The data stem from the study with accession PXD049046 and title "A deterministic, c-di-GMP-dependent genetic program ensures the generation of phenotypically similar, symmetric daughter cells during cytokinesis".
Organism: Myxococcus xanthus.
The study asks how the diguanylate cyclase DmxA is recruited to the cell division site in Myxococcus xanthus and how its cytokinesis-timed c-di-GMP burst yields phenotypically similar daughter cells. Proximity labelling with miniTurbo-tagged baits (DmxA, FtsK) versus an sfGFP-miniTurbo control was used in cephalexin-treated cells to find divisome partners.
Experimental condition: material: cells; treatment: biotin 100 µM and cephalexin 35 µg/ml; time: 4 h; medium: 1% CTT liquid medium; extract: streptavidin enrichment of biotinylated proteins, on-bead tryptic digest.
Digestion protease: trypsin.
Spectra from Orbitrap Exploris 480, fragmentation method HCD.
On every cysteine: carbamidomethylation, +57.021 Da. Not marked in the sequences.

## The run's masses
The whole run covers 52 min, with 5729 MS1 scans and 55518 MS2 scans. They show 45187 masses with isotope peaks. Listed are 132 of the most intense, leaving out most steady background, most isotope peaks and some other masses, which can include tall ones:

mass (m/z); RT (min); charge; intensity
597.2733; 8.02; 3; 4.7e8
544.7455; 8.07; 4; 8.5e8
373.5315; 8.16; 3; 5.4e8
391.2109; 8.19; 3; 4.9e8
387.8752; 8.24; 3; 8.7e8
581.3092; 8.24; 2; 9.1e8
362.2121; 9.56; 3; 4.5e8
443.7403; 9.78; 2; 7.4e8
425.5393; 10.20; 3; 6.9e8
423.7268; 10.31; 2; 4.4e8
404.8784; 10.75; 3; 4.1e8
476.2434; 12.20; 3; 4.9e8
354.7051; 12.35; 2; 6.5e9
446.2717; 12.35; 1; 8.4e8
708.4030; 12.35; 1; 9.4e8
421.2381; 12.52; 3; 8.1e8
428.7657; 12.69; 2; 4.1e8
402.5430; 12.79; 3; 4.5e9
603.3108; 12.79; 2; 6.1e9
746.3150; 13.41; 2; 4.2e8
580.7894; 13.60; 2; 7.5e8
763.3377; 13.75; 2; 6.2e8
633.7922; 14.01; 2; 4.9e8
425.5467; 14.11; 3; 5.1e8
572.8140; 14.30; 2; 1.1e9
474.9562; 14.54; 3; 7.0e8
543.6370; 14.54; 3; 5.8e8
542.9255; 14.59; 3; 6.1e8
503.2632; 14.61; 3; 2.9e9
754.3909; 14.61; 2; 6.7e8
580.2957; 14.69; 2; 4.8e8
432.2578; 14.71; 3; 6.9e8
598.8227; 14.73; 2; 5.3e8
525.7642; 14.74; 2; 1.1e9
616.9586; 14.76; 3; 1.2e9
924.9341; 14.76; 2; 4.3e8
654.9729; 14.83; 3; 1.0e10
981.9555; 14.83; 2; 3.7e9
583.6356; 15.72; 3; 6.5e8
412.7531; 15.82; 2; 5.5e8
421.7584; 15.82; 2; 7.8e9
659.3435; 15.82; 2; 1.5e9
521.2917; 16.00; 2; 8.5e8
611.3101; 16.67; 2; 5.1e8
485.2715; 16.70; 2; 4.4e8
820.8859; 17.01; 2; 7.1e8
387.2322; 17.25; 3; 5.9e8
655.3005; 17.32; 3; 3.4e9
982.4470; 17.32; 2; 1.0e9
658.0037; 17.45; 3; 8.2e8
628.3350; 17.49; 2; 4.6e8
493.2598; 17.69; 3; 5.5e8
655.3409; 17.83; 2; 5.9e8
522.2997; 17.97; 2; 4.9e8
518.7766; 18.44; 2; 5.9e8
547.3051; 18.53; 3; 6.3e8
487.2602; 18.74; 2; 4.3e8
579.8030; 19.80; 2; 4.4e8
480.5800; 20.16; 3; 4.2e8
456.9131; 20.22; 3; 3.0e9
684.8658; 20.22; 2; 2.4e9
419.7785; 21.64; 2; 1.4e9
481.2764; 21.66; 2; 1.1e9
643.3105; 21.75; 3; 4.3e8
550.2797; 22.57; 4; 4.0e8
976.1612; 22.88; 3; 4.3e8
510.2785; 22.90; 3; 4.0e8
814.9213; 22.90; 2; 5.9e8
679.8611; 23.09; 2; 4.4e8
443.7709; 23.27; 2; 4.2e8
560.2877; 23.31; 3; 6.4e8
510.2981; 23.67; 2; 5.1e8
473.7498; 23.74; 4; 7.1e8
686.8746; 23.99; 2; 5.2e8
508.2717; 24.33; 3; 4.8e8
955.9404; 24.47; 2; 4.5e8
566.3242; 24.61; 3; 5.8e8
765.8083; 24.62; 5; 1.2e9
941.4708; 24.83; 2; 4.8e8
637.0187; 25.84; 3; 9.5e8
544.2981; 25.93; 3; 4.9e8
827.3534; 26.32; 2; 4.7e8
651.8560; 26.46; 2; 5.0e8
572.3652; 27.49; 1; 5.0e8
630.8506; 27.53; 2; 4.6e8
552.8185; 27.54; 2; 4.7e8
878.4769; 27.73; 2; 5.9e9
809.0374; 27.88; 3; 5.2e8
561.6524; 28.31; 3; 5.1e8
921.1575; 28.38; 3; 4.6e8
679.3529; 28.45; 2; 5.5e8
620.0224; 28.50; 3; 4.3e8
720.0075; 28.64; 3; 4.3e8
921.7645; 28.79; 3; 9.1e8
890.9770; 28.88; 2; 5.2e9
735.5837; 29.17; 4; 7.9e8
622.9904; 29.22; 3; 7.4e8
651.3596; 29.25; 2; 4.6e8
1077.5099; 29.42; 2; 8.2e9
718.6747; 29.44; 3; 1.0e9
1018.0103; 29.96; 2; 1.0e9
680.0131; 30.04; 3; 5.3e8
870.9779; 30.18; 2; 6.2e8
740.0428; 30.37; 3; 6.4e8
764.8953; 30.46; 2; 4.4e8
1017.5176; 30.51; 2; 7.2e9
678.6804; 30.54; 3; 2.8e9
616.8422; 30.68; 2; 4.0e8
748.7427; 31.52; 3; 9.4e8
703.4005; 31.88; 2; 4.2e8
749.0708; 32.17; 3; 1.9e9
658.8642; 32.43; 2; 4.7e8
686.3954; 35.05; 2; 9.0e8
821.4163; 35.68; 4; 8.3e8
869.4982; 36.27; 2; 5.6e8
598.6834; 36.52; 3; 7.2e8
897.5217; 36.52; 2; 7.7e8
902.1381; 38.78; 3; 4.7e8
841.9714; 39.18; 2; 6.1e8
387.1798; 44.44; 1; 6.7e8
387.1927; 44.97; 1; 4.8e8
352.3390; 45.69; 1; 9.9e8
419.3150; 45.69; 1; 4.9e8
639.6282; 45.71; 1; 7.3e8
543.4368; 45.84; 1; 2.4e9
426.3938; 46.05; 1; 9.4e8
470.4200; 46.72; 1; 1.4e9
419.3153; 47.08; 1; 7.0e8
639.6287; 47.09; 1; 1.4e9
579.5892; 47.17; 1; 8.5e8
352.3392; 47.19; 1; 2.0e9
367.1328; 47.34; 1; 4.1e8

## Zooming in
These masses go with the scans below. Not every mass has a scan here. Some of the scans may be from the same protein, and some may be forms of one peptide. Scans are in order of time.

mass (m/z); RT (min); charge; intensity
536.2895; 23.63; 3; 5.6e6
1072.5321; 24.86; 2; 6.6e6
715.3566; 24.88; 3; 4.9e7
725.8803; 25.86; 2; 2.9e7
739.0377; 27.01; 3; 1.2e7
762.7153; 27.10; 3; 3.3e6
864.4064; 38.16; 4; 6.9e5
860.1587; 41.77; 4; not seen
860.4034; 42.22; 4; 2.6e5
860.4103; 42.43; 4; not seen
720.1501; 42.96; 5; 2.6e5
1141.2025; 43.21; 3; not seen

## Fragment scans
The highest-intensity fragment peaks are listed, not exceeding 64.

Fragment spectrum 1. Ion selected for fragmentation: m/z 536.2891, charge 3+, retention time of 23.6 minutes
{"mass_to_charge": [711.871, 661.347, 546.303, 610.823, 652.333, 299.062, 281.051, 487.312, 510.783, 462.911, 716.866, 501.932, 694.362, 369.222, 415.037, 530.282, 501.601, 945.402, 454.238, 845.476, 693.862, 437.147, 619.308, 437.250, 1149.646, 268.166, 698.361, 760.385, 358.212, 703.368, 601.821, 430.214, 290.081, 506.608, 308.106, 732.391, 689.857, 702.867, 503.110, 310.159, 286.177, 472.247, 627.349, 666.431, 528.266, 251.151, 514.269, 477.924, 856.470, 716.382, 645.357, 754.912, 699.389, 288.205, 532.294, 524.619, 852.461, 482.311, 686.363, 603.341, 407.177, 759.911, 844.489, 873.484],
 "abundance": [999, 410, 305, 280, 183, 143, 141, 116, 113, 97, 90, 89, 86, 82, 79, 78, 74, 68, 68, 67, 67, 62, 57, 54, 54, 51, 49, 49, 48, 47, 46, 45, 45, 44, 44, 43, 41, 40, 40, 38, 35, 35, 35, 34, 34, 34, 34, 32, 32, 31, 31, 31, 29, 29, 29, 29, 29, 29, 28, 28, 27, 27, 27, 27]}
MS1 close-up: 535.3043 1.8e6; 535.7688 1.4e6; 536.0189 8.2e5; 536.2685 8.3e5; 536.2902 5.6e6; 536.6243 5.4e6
Marked peaks: b3-H2O at 268.166 | b3 at 286.177 | y8^2+ at 437.250 | y4 at 487.312 | y9^2+ at 510.783 | p-H2O^3+ at 530.282 | y10^2+ at 546.303 | y11-H2O^2+ at 601.821 | y11^2+ at 610.823 | y12^2+ at 661.347 | y6-NH3 at 686.363 | y13-H2O^2+ at 702.867 | y13-H2O^2+ isotope at 703.368 | y13^2+ at 711.871 | y8-NH3 at 856.470 | y8 at 873.484
Likeliest peptide: ALTTEAFGLTDVGRR
Assignment confidence: 99%

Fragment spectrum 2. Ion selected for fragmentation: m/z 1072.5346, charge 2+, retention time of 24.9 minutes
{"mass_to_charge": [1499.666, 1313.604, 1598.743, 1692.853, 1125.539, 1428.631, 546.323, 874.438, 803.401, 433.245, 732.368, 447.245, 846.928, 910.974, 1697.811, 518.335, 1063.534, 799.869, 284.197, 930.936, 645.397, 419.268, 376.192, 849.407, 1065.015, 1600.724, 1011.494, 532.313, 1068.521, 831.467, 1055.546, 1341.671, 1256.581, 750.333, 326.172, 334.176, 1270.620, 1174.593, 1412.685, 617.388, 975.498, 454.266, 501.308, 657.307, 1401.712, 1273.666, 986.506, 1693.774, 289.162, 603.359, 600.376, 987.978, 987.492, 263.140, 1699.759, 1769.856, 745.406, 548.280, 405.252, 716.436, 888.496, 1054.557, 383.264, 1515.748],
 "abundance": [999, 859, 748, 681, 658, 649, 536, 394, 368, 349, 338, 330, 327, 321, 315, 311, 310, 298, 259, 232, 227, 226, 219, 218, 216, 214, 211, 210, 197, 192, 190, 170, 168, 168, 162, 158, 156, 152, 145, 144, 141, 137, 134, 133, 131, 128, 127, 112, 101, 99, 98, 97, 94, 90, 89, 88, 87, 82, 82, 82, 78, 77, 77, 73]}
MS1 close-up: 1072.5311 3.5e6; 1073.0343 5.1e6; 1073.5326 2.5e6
Marked peaks: YV internal at 263.140 | b3 at 284.197 | y2 at 289.162 | GLY internal at 334.176 | y3 at 376.192 | GLYV internal at 433.245 | a5 at 518.335 | b5 at 546.323 | b6 at 645.397 | y14^2+ at 657.307 | b7 at 716.436 | y7 at 732.368 | y16^2+ at 750.333 | b17^2+ at 799.869 | y8 at 803.401 | b8 at 831.467 | b18^2+ at 849.407 | y9 at 874.438 | b9 at 888.496 | y19^2+ at 930.936 | y20^2+ at 987.492 | y10 at 1011.494 | p-H2O^2+ at 1063.534 | y11 at 1068.521 | y12 at 1125.539 | y13 at 1256.581 | b13 at 1270.620 | y14 at 1313.604 | b14 at 1341.671 | b15 at 1412.685 | y15 at 1428.631 | y16 at 1499.666 | b17 at 1598.743 | b18 at 1697.811
Likeliest peptide: LGLYVVADGMGGHAAGEVASNR
Assignment confidence: 99%

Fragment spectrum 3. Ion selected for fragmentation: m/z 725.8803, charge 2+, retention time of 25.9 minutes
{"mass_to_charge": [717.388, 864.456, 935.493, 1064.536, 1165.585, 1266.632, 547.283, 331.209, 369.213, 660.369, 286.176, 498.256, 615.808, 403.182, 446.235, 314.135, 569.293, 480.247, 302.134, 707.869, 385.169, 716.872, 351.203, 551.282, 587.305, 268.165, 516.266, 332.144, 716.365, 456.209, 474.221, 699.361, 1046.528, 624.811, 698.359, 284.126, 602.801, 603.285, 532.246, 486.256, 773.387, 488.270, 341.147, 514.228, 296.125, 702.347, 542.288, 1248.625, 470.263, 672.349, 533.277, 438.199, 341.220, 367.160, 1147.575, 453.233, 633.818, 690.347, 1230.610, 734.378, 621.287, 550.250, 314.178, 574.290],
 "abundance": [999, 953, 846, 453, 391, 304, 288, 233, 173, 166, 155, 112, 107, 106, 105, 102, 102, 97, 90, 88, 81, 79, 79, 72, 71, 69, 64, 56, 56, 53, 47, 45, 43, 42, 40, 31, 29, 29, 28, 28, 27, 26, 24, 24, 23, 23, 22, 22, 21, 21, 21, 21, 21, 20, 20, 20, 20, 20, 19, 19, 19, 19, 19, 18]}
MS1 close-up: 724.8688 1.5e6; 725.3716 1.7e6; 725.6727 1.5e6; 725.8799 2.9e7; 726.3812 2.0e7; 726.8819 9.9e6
Against scan 1, this peptide measures about 156.10 Da lighter. Recurring here: scan 1's b3. Moved by the same mass, divided by the ion's charge: that scan's y4 to 331.209 (y3 here), y8 to 717.388 (y7 here), y13^2+ to 633.818 (y12^2+ here).
Marked peaks: b3-H2O at 268.165 | TEA-H2O internal at 284.126 | b3 at 286.176 | TEA internal at 302.134 | TTE-H2O internal at 314.135 | y3 at 331.209 | TTE internal at 332.144 | b4-H2O at 369.213 | TTEA internal at 403.182 | y4 at 446.235 | a5 at 488.270 | b5-H2O at 498.256 | b5 at 516.266 | y5 at 547.283 | b6-H2O at 569.293 | y11-H2O^2+ at 574.290 | b6 at 587.305 | y12-H2O^2+ at 624.811 | y12^2+ at 633.818 | y6 at 660.369 | b7-H2O at 716.365 | p-H2O^2+ at 716.872 | y7 at 717.388 | b7 at 734.378 | b8-H2O at 773.387 | y8 at 864.456 | y9 at 935.493 | y10-H2O at 1046.528 | y10 at 1064.536 | y11-H2O at 1147.575 | y11 at 1165.585 | y12-H2O at 1248.625 | y12 at 1266.632
Likeliest peptide: ALTTEAFGLTDVGR
Assignment confidence: 99%

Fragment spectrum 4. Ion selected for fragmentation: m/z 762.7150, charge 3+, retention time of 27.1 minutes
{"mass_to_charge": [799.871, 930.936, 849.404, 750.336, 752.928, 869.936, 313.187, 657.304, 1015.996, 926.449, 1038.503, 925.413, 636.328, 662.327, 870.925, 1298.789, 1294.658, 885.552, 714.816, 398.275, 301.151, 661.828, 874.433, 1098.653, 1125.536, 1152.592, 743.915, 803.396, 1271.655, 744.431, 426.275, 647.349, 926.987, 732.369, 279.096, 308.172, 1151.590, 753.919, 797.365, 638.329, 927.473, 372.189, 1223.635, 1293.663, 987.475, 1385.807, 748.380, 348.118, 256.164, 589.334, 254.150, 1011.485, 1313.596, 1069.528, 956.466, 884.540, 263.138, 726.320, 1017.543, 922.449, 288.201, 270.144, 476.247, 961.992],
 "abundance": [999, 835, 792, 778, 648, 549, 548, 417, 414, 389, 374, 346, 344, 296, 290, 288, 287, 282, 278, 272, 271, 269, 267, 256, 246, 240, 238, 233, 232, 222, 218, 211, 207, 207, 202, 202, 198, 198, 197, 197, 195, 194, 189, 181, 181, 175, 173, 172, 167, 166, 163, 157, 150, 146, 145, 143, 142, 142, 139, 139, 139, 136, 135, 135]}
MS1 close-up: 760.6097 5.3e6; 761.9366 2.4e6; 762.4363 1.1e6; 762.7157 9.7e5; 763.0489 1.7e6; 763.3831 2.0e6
Compared with scan 2, this peptide measures about 142.07 Da heavier. Recurring here: that scan's y9, y10, y12, y14, y14^2+, y16^2+, y19^2+ and y20^2+. Moved by the same mass: scan 2's b3 to 426.275 (b5 here).
Marked peaks: b3 at 256.164 | YV internal at 263.138 | b4 at 313.187 | VASN internal at 372.189 | a5 at 398.275 | b5 at 426.275 | b6 at 589.334 | y14^2+ at 657.304 | y15^2+ at 714.816 | y7 at 732.369 | y16^2+ at 750.336 | y17^2+ at 799.871 | y8 at 803.396 | y18^2+ at 849.404 | b19^2+ at 870.925 | y9 at 874.433 | y19^2+ at 930.936 | y20^2+ at 987.475 | y10 at 1011.485 | y21^2+ at 1015.996 | y12 at 1125.536 | y14 at 1313.596
Likeliest peptide: AALGLYVVADGMGGHAAGEVASNR
Assignment confidence: 99%

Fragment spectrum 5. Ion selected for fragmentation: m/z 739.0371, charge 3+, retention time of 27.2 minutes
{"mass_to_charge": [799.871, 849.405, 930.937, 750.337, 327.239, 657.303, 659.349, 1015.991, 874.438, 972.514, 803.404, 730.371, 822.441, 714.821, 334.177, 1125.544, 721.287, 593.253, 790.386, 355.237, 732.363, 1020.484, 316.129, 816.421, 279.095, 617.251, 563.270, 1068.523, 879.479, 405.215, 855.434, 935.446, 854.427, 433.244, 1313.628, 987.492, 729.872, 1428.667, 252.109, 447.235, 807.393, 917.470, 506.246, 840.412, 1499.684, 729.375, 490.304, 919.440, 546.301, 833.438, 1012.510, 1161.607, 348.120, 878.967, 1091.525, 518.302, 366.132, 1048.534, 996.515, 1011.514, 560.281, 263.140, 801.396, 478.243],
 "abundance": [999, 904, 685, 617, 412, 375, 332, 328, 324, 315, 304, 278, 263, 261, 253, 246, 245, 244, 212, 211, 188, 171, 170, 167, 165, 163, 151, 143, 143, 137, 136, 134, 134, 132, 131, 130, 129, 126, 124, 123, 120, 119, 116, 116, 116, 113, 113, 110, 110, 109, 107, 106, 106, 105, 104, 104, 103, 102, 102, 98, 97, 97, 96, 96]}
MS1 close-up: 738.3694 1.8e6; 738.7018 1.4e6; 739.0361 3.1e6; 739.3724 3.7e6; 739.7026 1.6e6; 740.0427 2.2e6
Compared with scan 4, the neutral mass is about 71.03 Da lighter. Shared peaks include that scan's y14^2+, y15^2+, y16^2+, y17^2+, y18^2+, y19^2+, y20^2+ and y21^2+. Moved by the same mass: that scan's b5 to 355.237 (b4 here), b6 to 518.302 (b5 here).
Marked peaks: GGH internal at 252.109 | YV internal at 263.140 | a4 at 327.239 | GLY internal at 334.177 | b4 at 355.237 | GLYV internal at 433.244 | y4 at 447.235 | a5 at 490.304 | y10^2+ at 506.246 | b5 at 518.302 | y5 at 546.301 | y12^2+ at 563.270 | y14^2+ at 657.303 | y15^2+ at 714.821 | y7 at 732.363 | y16^2+ at 750.337 | y17^2+ at 799.871 | y8 at 803.404 | y18-H2O^2+ at 840.412 | y18^2+ at 849.405 | y9 at 874.438 | y19^2+ at 930.937 | y20^2+ at 987.492 | y10 at 1011.514 | y10 isotope at 1012.510 | y21^2+ at 1015.991 | y11 at 1068.523 | y12 at 1125.544 | y16 at 1499.684
Likeliest peptide: ALGLYVVADGMGGHAAGEVASNR
Assignment confidence: 99%

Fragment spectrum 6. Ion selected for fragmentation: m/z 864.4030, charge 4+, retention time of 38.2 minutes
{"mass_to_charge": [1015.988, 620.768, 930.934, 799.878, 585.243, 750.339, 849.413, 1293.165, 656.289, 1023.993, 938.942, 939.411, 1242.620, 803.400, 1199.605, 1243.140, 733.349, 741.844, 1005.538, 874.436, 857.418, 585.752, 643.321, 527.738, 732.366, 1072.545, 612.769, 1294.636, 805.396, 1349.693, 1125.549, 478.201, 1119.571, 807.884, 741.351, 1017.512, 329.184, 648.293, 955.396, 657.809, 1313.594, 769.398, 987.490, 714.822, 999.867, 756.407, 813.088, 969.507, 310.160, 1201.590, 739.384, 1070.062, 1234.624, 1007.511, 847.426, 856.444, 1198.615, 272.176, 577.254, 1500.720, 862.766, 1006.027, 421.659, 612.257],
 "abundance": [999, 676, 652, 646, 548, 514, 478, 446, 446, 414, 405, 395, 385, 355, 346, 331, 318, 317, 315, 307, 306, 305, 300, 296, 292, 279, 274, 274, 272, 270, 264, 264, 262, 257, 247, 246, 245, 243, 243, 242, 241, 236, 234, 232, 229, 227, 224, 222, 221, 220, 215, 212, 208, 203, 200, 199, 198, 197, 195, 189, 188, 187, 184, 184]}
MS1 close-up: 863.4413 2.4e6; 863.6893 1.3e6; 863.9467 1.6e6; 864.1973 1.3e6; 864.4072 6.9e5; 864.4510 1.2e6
Compared with scan 4, this peptide measures about 1168.46 Da heavier. Recurring here: that scan's y14, y15^2+, y16^2+, y17^2+, y18^2+, y19^2+, y20^2+ and y21^2+.
Marked peaks: b7^2+ at 421.659 | b8^2+ at 478.201 | b9^2+ at 527.738 | b10^2+ at 585.243 | b11-NH3^2+ at 612.257 | b11^2+ at 620.768 | y14-H2O^2+ at 648.293 | b12^2+ at 656.289 | y15^2+ at 714.822 | y7 at 732.366 | b14^2+ at 741.351 | y16^2+ at 750.339 | y17^2+ at 799.878 | y8 at 803.400 | y18^2+ at 849.413 | y9-H2O at 856.444 | y9-NH3 at 857.418 | y9 at 874.436 | y19^2+ at 930.934 | b8 at 955.396 | y20^2+ at 987.490 | y21^2+ at 1015.988 | y22^2+ at 1072.545 | y12 at 1125.549 | y14 at 1313.594
Likeliest peptide: QHNEDAM(ox)LVDAALGLYVVADGMGGHAAGEVASNR
Assignment confidence: 90%

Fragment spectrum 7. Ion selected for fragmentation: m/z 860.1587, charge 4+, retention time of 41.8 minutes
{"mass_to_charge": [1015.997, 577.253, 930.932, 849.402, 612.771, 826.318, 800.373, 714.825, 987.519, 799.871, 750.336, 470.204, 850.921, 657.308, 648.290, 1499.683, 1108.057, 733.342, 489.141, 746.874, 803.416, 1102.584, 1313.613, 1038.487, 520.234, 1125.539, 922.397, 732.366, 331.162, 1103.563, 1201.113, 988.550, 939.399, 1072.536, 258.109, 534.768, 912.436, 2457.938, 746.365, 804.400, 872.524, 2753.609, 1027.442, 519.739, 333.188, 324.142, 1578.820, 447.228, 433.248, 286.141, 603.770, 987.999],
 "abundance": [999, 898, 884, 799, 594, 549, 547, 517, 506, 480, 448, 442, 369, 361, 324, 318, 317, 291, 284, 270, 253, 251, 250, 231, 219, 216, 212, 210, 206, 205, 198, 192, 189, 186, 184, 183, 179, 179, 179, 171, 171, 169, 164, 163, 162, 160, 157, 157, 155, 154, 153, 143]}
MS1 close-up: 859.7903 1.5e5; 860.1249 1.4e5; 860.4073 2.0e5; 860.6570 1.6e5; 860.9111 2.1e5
Against scan 6, the neutral mass is about 16.98 Da lighter. Shared peaks include scan 6's y14, y15^2+, y16^2+, y17^2+, y18^2+, y19^2+, y21^2+ and y22^2+.
Marked peaks: DAA internal at 258.109 | VDA internal at 286.141 | GLYV internal at 433.248 | y4 at 447.228 | y11^2+ at 534.768 | y14-H2O^2+ at 648.290 | y14^2+ at 657.308 | y15^2+ at 714.825 | y7 at 732.366 | y16^2+ at 750.336 | y17^2+ at 799.871 | y17^2+ isotope at 800.373 | y8 at 803.416 | y18^2+ at 849.402 | y19^2+ at 930.932 | y21^2+ at 1015.997 | y22^2+ at 1072.536 | y23^2+ at 1108.057 | y12 at 1125.539 | y14 at 1313.613 | y16 at 1499.683
Likeliest peptide: (pyro)-QHNEDAM(ox)LVDAALGLYVVADGMGGHAAGEVASNR
Assignment confidence: 90%

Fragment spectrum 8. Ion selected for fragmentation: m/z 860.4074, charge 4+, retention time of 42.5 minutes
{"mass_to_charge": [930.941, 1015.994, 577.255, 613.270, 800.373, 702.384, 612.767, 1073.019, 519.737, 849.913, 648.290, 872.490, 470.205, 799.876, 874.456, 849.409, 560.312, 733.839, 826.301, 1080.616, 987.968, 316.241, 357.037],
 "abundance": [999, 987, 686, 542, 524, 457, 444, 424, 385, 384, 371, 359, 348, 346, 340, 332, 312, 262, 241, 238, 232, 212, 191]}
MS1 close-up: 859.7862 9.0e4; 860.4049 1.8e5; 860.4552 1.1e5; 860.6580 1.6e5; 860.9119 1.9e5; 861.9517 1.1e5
Against scan 6, the neutral mass is about 15.98 Da lighter. Shared peaks include that scan's y17^2+, y18^2+, y19^2+ and y21^2+. Moved by the same mass, divided by the ion's charge: that scan's b8^2+ to 470.205, b9^2+ to 519.737, b10^2+ to 577.255, b11^2+ to 612.767, b12^2+ to 648.290.
Marked peaks: b8^2+ at 470.205 | b9^2+ at 519.737 | b10^2+ at 577.255 | b11^2+ at 612.767 | b11^2+ isotope at 613.270 | b12^2+ at 648.290 | y17^2+ at 799.876 | y17^2+ isotope at 800.373 | y18^2+ at 849.409 | y18^2+ isotope at 849.913 | y19^2+ at 930.941 | y21^2+ at 1015.994
Likeliest peptide: QHNEDAMLVDAALGLYVVADGMGGHAAGEVASNR
Assignment confidence: 90%

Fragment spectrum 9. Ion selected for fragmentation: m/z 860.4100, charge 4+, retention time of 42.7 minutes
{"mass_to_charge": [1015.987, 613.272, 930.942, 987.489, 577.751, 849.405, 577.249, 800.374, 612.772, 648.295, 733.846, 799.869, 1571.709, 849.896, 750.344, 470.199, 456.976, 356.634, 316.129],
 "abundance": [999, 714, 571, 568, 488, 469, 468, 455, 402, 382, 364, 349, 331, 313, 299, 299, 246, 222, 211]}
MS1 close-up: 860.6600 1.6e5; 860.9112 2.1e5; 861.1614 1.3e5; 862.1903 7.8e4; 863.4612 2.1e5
Same precursor as scan 8 and at about the same time. The peaks in common include scan 8's b8^2+, b10^2+, b11^2+, b12^2+, y17^2+, y18^2+, y19^2+ and y21^2+.
Marked peaks: b8^2+ at 470.199 | b10^2+ at 577.249 | b10^2+ isotope at 577.751 | b11^2+ at 612.772 | b12^2+ at 648.295 | y16^2+ at 750.344 | y17^2+ at 799.869 | y17^2+ isotope at 800.374 | y18^2+ at 849.405 | y19^2+ at 930.942 | y20^2+ at 987.489 | y21^2+ at 1015.987
Likeliest peptide: QHNEDAMLVDAALGLYVVADGMGGHAAGEVASNR
Assignment confidence: 90%

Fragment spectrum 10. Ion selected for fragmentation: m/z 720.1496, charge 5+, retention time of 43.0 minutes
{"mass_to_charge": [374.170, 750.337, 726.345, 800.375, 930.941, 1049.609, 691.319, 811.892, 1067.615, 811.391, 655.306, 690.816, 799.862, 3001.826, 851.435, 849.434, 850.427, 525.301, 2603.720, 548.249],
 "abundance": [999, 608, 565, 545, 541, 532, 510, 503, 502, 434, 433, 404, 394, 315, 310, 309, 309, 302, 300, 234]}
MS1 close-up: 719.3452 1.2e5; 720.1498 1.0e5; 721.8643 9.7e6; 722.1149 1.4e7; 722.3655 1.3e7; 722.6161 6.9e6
Marked peaks: b9^2+ at 548.249 | b11^2+ at 655.306 | b12^2+ at 690.816 | b12^2+ isotope at 691.319 | b13^2+ at 726.345 | y16^2+ at 750.337 | y17^2+ at 799.862 | b15^2+ at 811.391 | b15^2+ isotope at 811.892 | y19^2+ at 930.941
Likeliest peptide: RQHNEDAMLVDAALGLYVVADGMGGHAAGEVASNR picked at isotope +2
Assignment confidence: 60%

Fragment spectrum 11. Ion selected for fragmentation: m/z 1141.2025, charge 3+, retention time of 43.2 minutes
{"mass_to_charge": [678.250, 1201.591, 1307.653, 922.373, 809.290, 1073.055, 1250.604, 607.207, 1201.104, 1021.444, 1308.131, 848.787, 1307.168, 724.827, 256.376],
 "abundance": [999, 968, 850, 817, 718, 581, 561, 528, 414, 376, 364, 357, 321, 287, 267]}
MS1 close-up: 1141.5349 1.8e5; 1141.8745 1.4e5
Marked peaks: b5 at 607.207 | b6 at 678.250 | b14^2+ at 724.827 | b7 at 809.290 | b8 at 922.373 | b9 at 1021.444 | y25^2+ at 1201.104 | y26^2+ at 1250.604 | y27^2+ at 1307.168
Likeliest peptide: (pyro)-QHNEDAMLVDAALGLYVVADGMGGHAAGEVASNR
Assignment confidence: 60%

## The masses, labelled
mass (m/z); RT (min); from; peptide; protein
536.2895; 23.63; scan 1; ALTTEAFGLTDVGRR; Stp1/IreP family PP2C-type Ser/Thr phosphatase (A0A4Y6CC28)
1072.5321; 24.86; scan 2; LGLYVVADGMGGHAAGEVASNR; Stp1/IreP family PP2C-type Ser/Thr phosphatase (A0A4Y6CC28)
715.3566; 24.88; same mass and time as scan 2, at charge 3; LGLYVVADGMGGHAAGEVASNR; Stp1/IreP family PP2C-type Ser/Thr phosphatase (A0A4Y6CC28)
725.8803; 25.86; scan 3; ALTTEAFGLTDVGR; Stp1/IreP family PP2C-type Ser/Thr phosphatase (A0A4Y6CC28)
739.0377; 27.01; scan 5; ALGLYVVADGMGGHAAGEVASNR; Stp1/IreP family PP2C-type Ser/Thr phosphatase (A0A4Y6CC28)
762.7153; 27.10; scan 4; AALGLYVVADGMGGHAAGEVASNR; Stp1/IreP family PP2C-type Ser/Thr phosphatase (A0A4Y6CC28)
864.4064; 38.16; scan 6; QHNEDAM(ox)LVDAALGLYVVADGMGGHAAGEVASNR; Stp1/IreP family PP2C-type Ser/Thr phosphatase (A0A4Y6CC28)
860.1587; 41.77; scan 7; (pyro)-QHNEDAM(ox)LVDAALGLYVVADGMGGHAAGEVASNR; Stp1/IreP family PP2C-type Ser/Thr phosphatase (A0A4Y6CC28)
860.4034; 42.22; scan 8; QHNEDAMLVDAALGLYVVADGMGGHAAGEVASNR; Stp1/IreP family PP2C-type Ser/Thr phosphatase (A0A4Y6CC28)
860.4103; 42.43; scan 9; QHNEDAMLVDAALGLYVVADGMGGHAAGEVASNR; Stp1/IreP family PP2C-type Ser/Thr phosphatase (A0A4Y6CC28)
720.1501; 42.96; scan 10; RQHNEDAMLVDAALGLYVVADGMGGHAAGEVASNR picked at isotope +2 (uncertain); Stp1/IreP family PP2C-type Ser/Thr phosphatase (A0A4Y6CC28), if the peptide is right
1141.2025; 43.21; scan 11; (pyro)-QHNEDAMLVDAALGLYVVADGMGGHAAGEVASNR (uncertain); Stp1/IreP family PP2C-type Ser/Thr phosphatase (A0A4Y6CC28), if the peptide is right

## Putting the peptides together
- Scans 1, 2, 3, 4, 5, 6, 7, 8 and 9: 6 peptides of Stp1/IreP family PP2C-type Ser/Thr phosphatase (HNV28_02915, A0A4Y6CC28). These scans cover residues 5-19 and 21-54 of its 427 residues. Scans 10 and 11 may belong here too.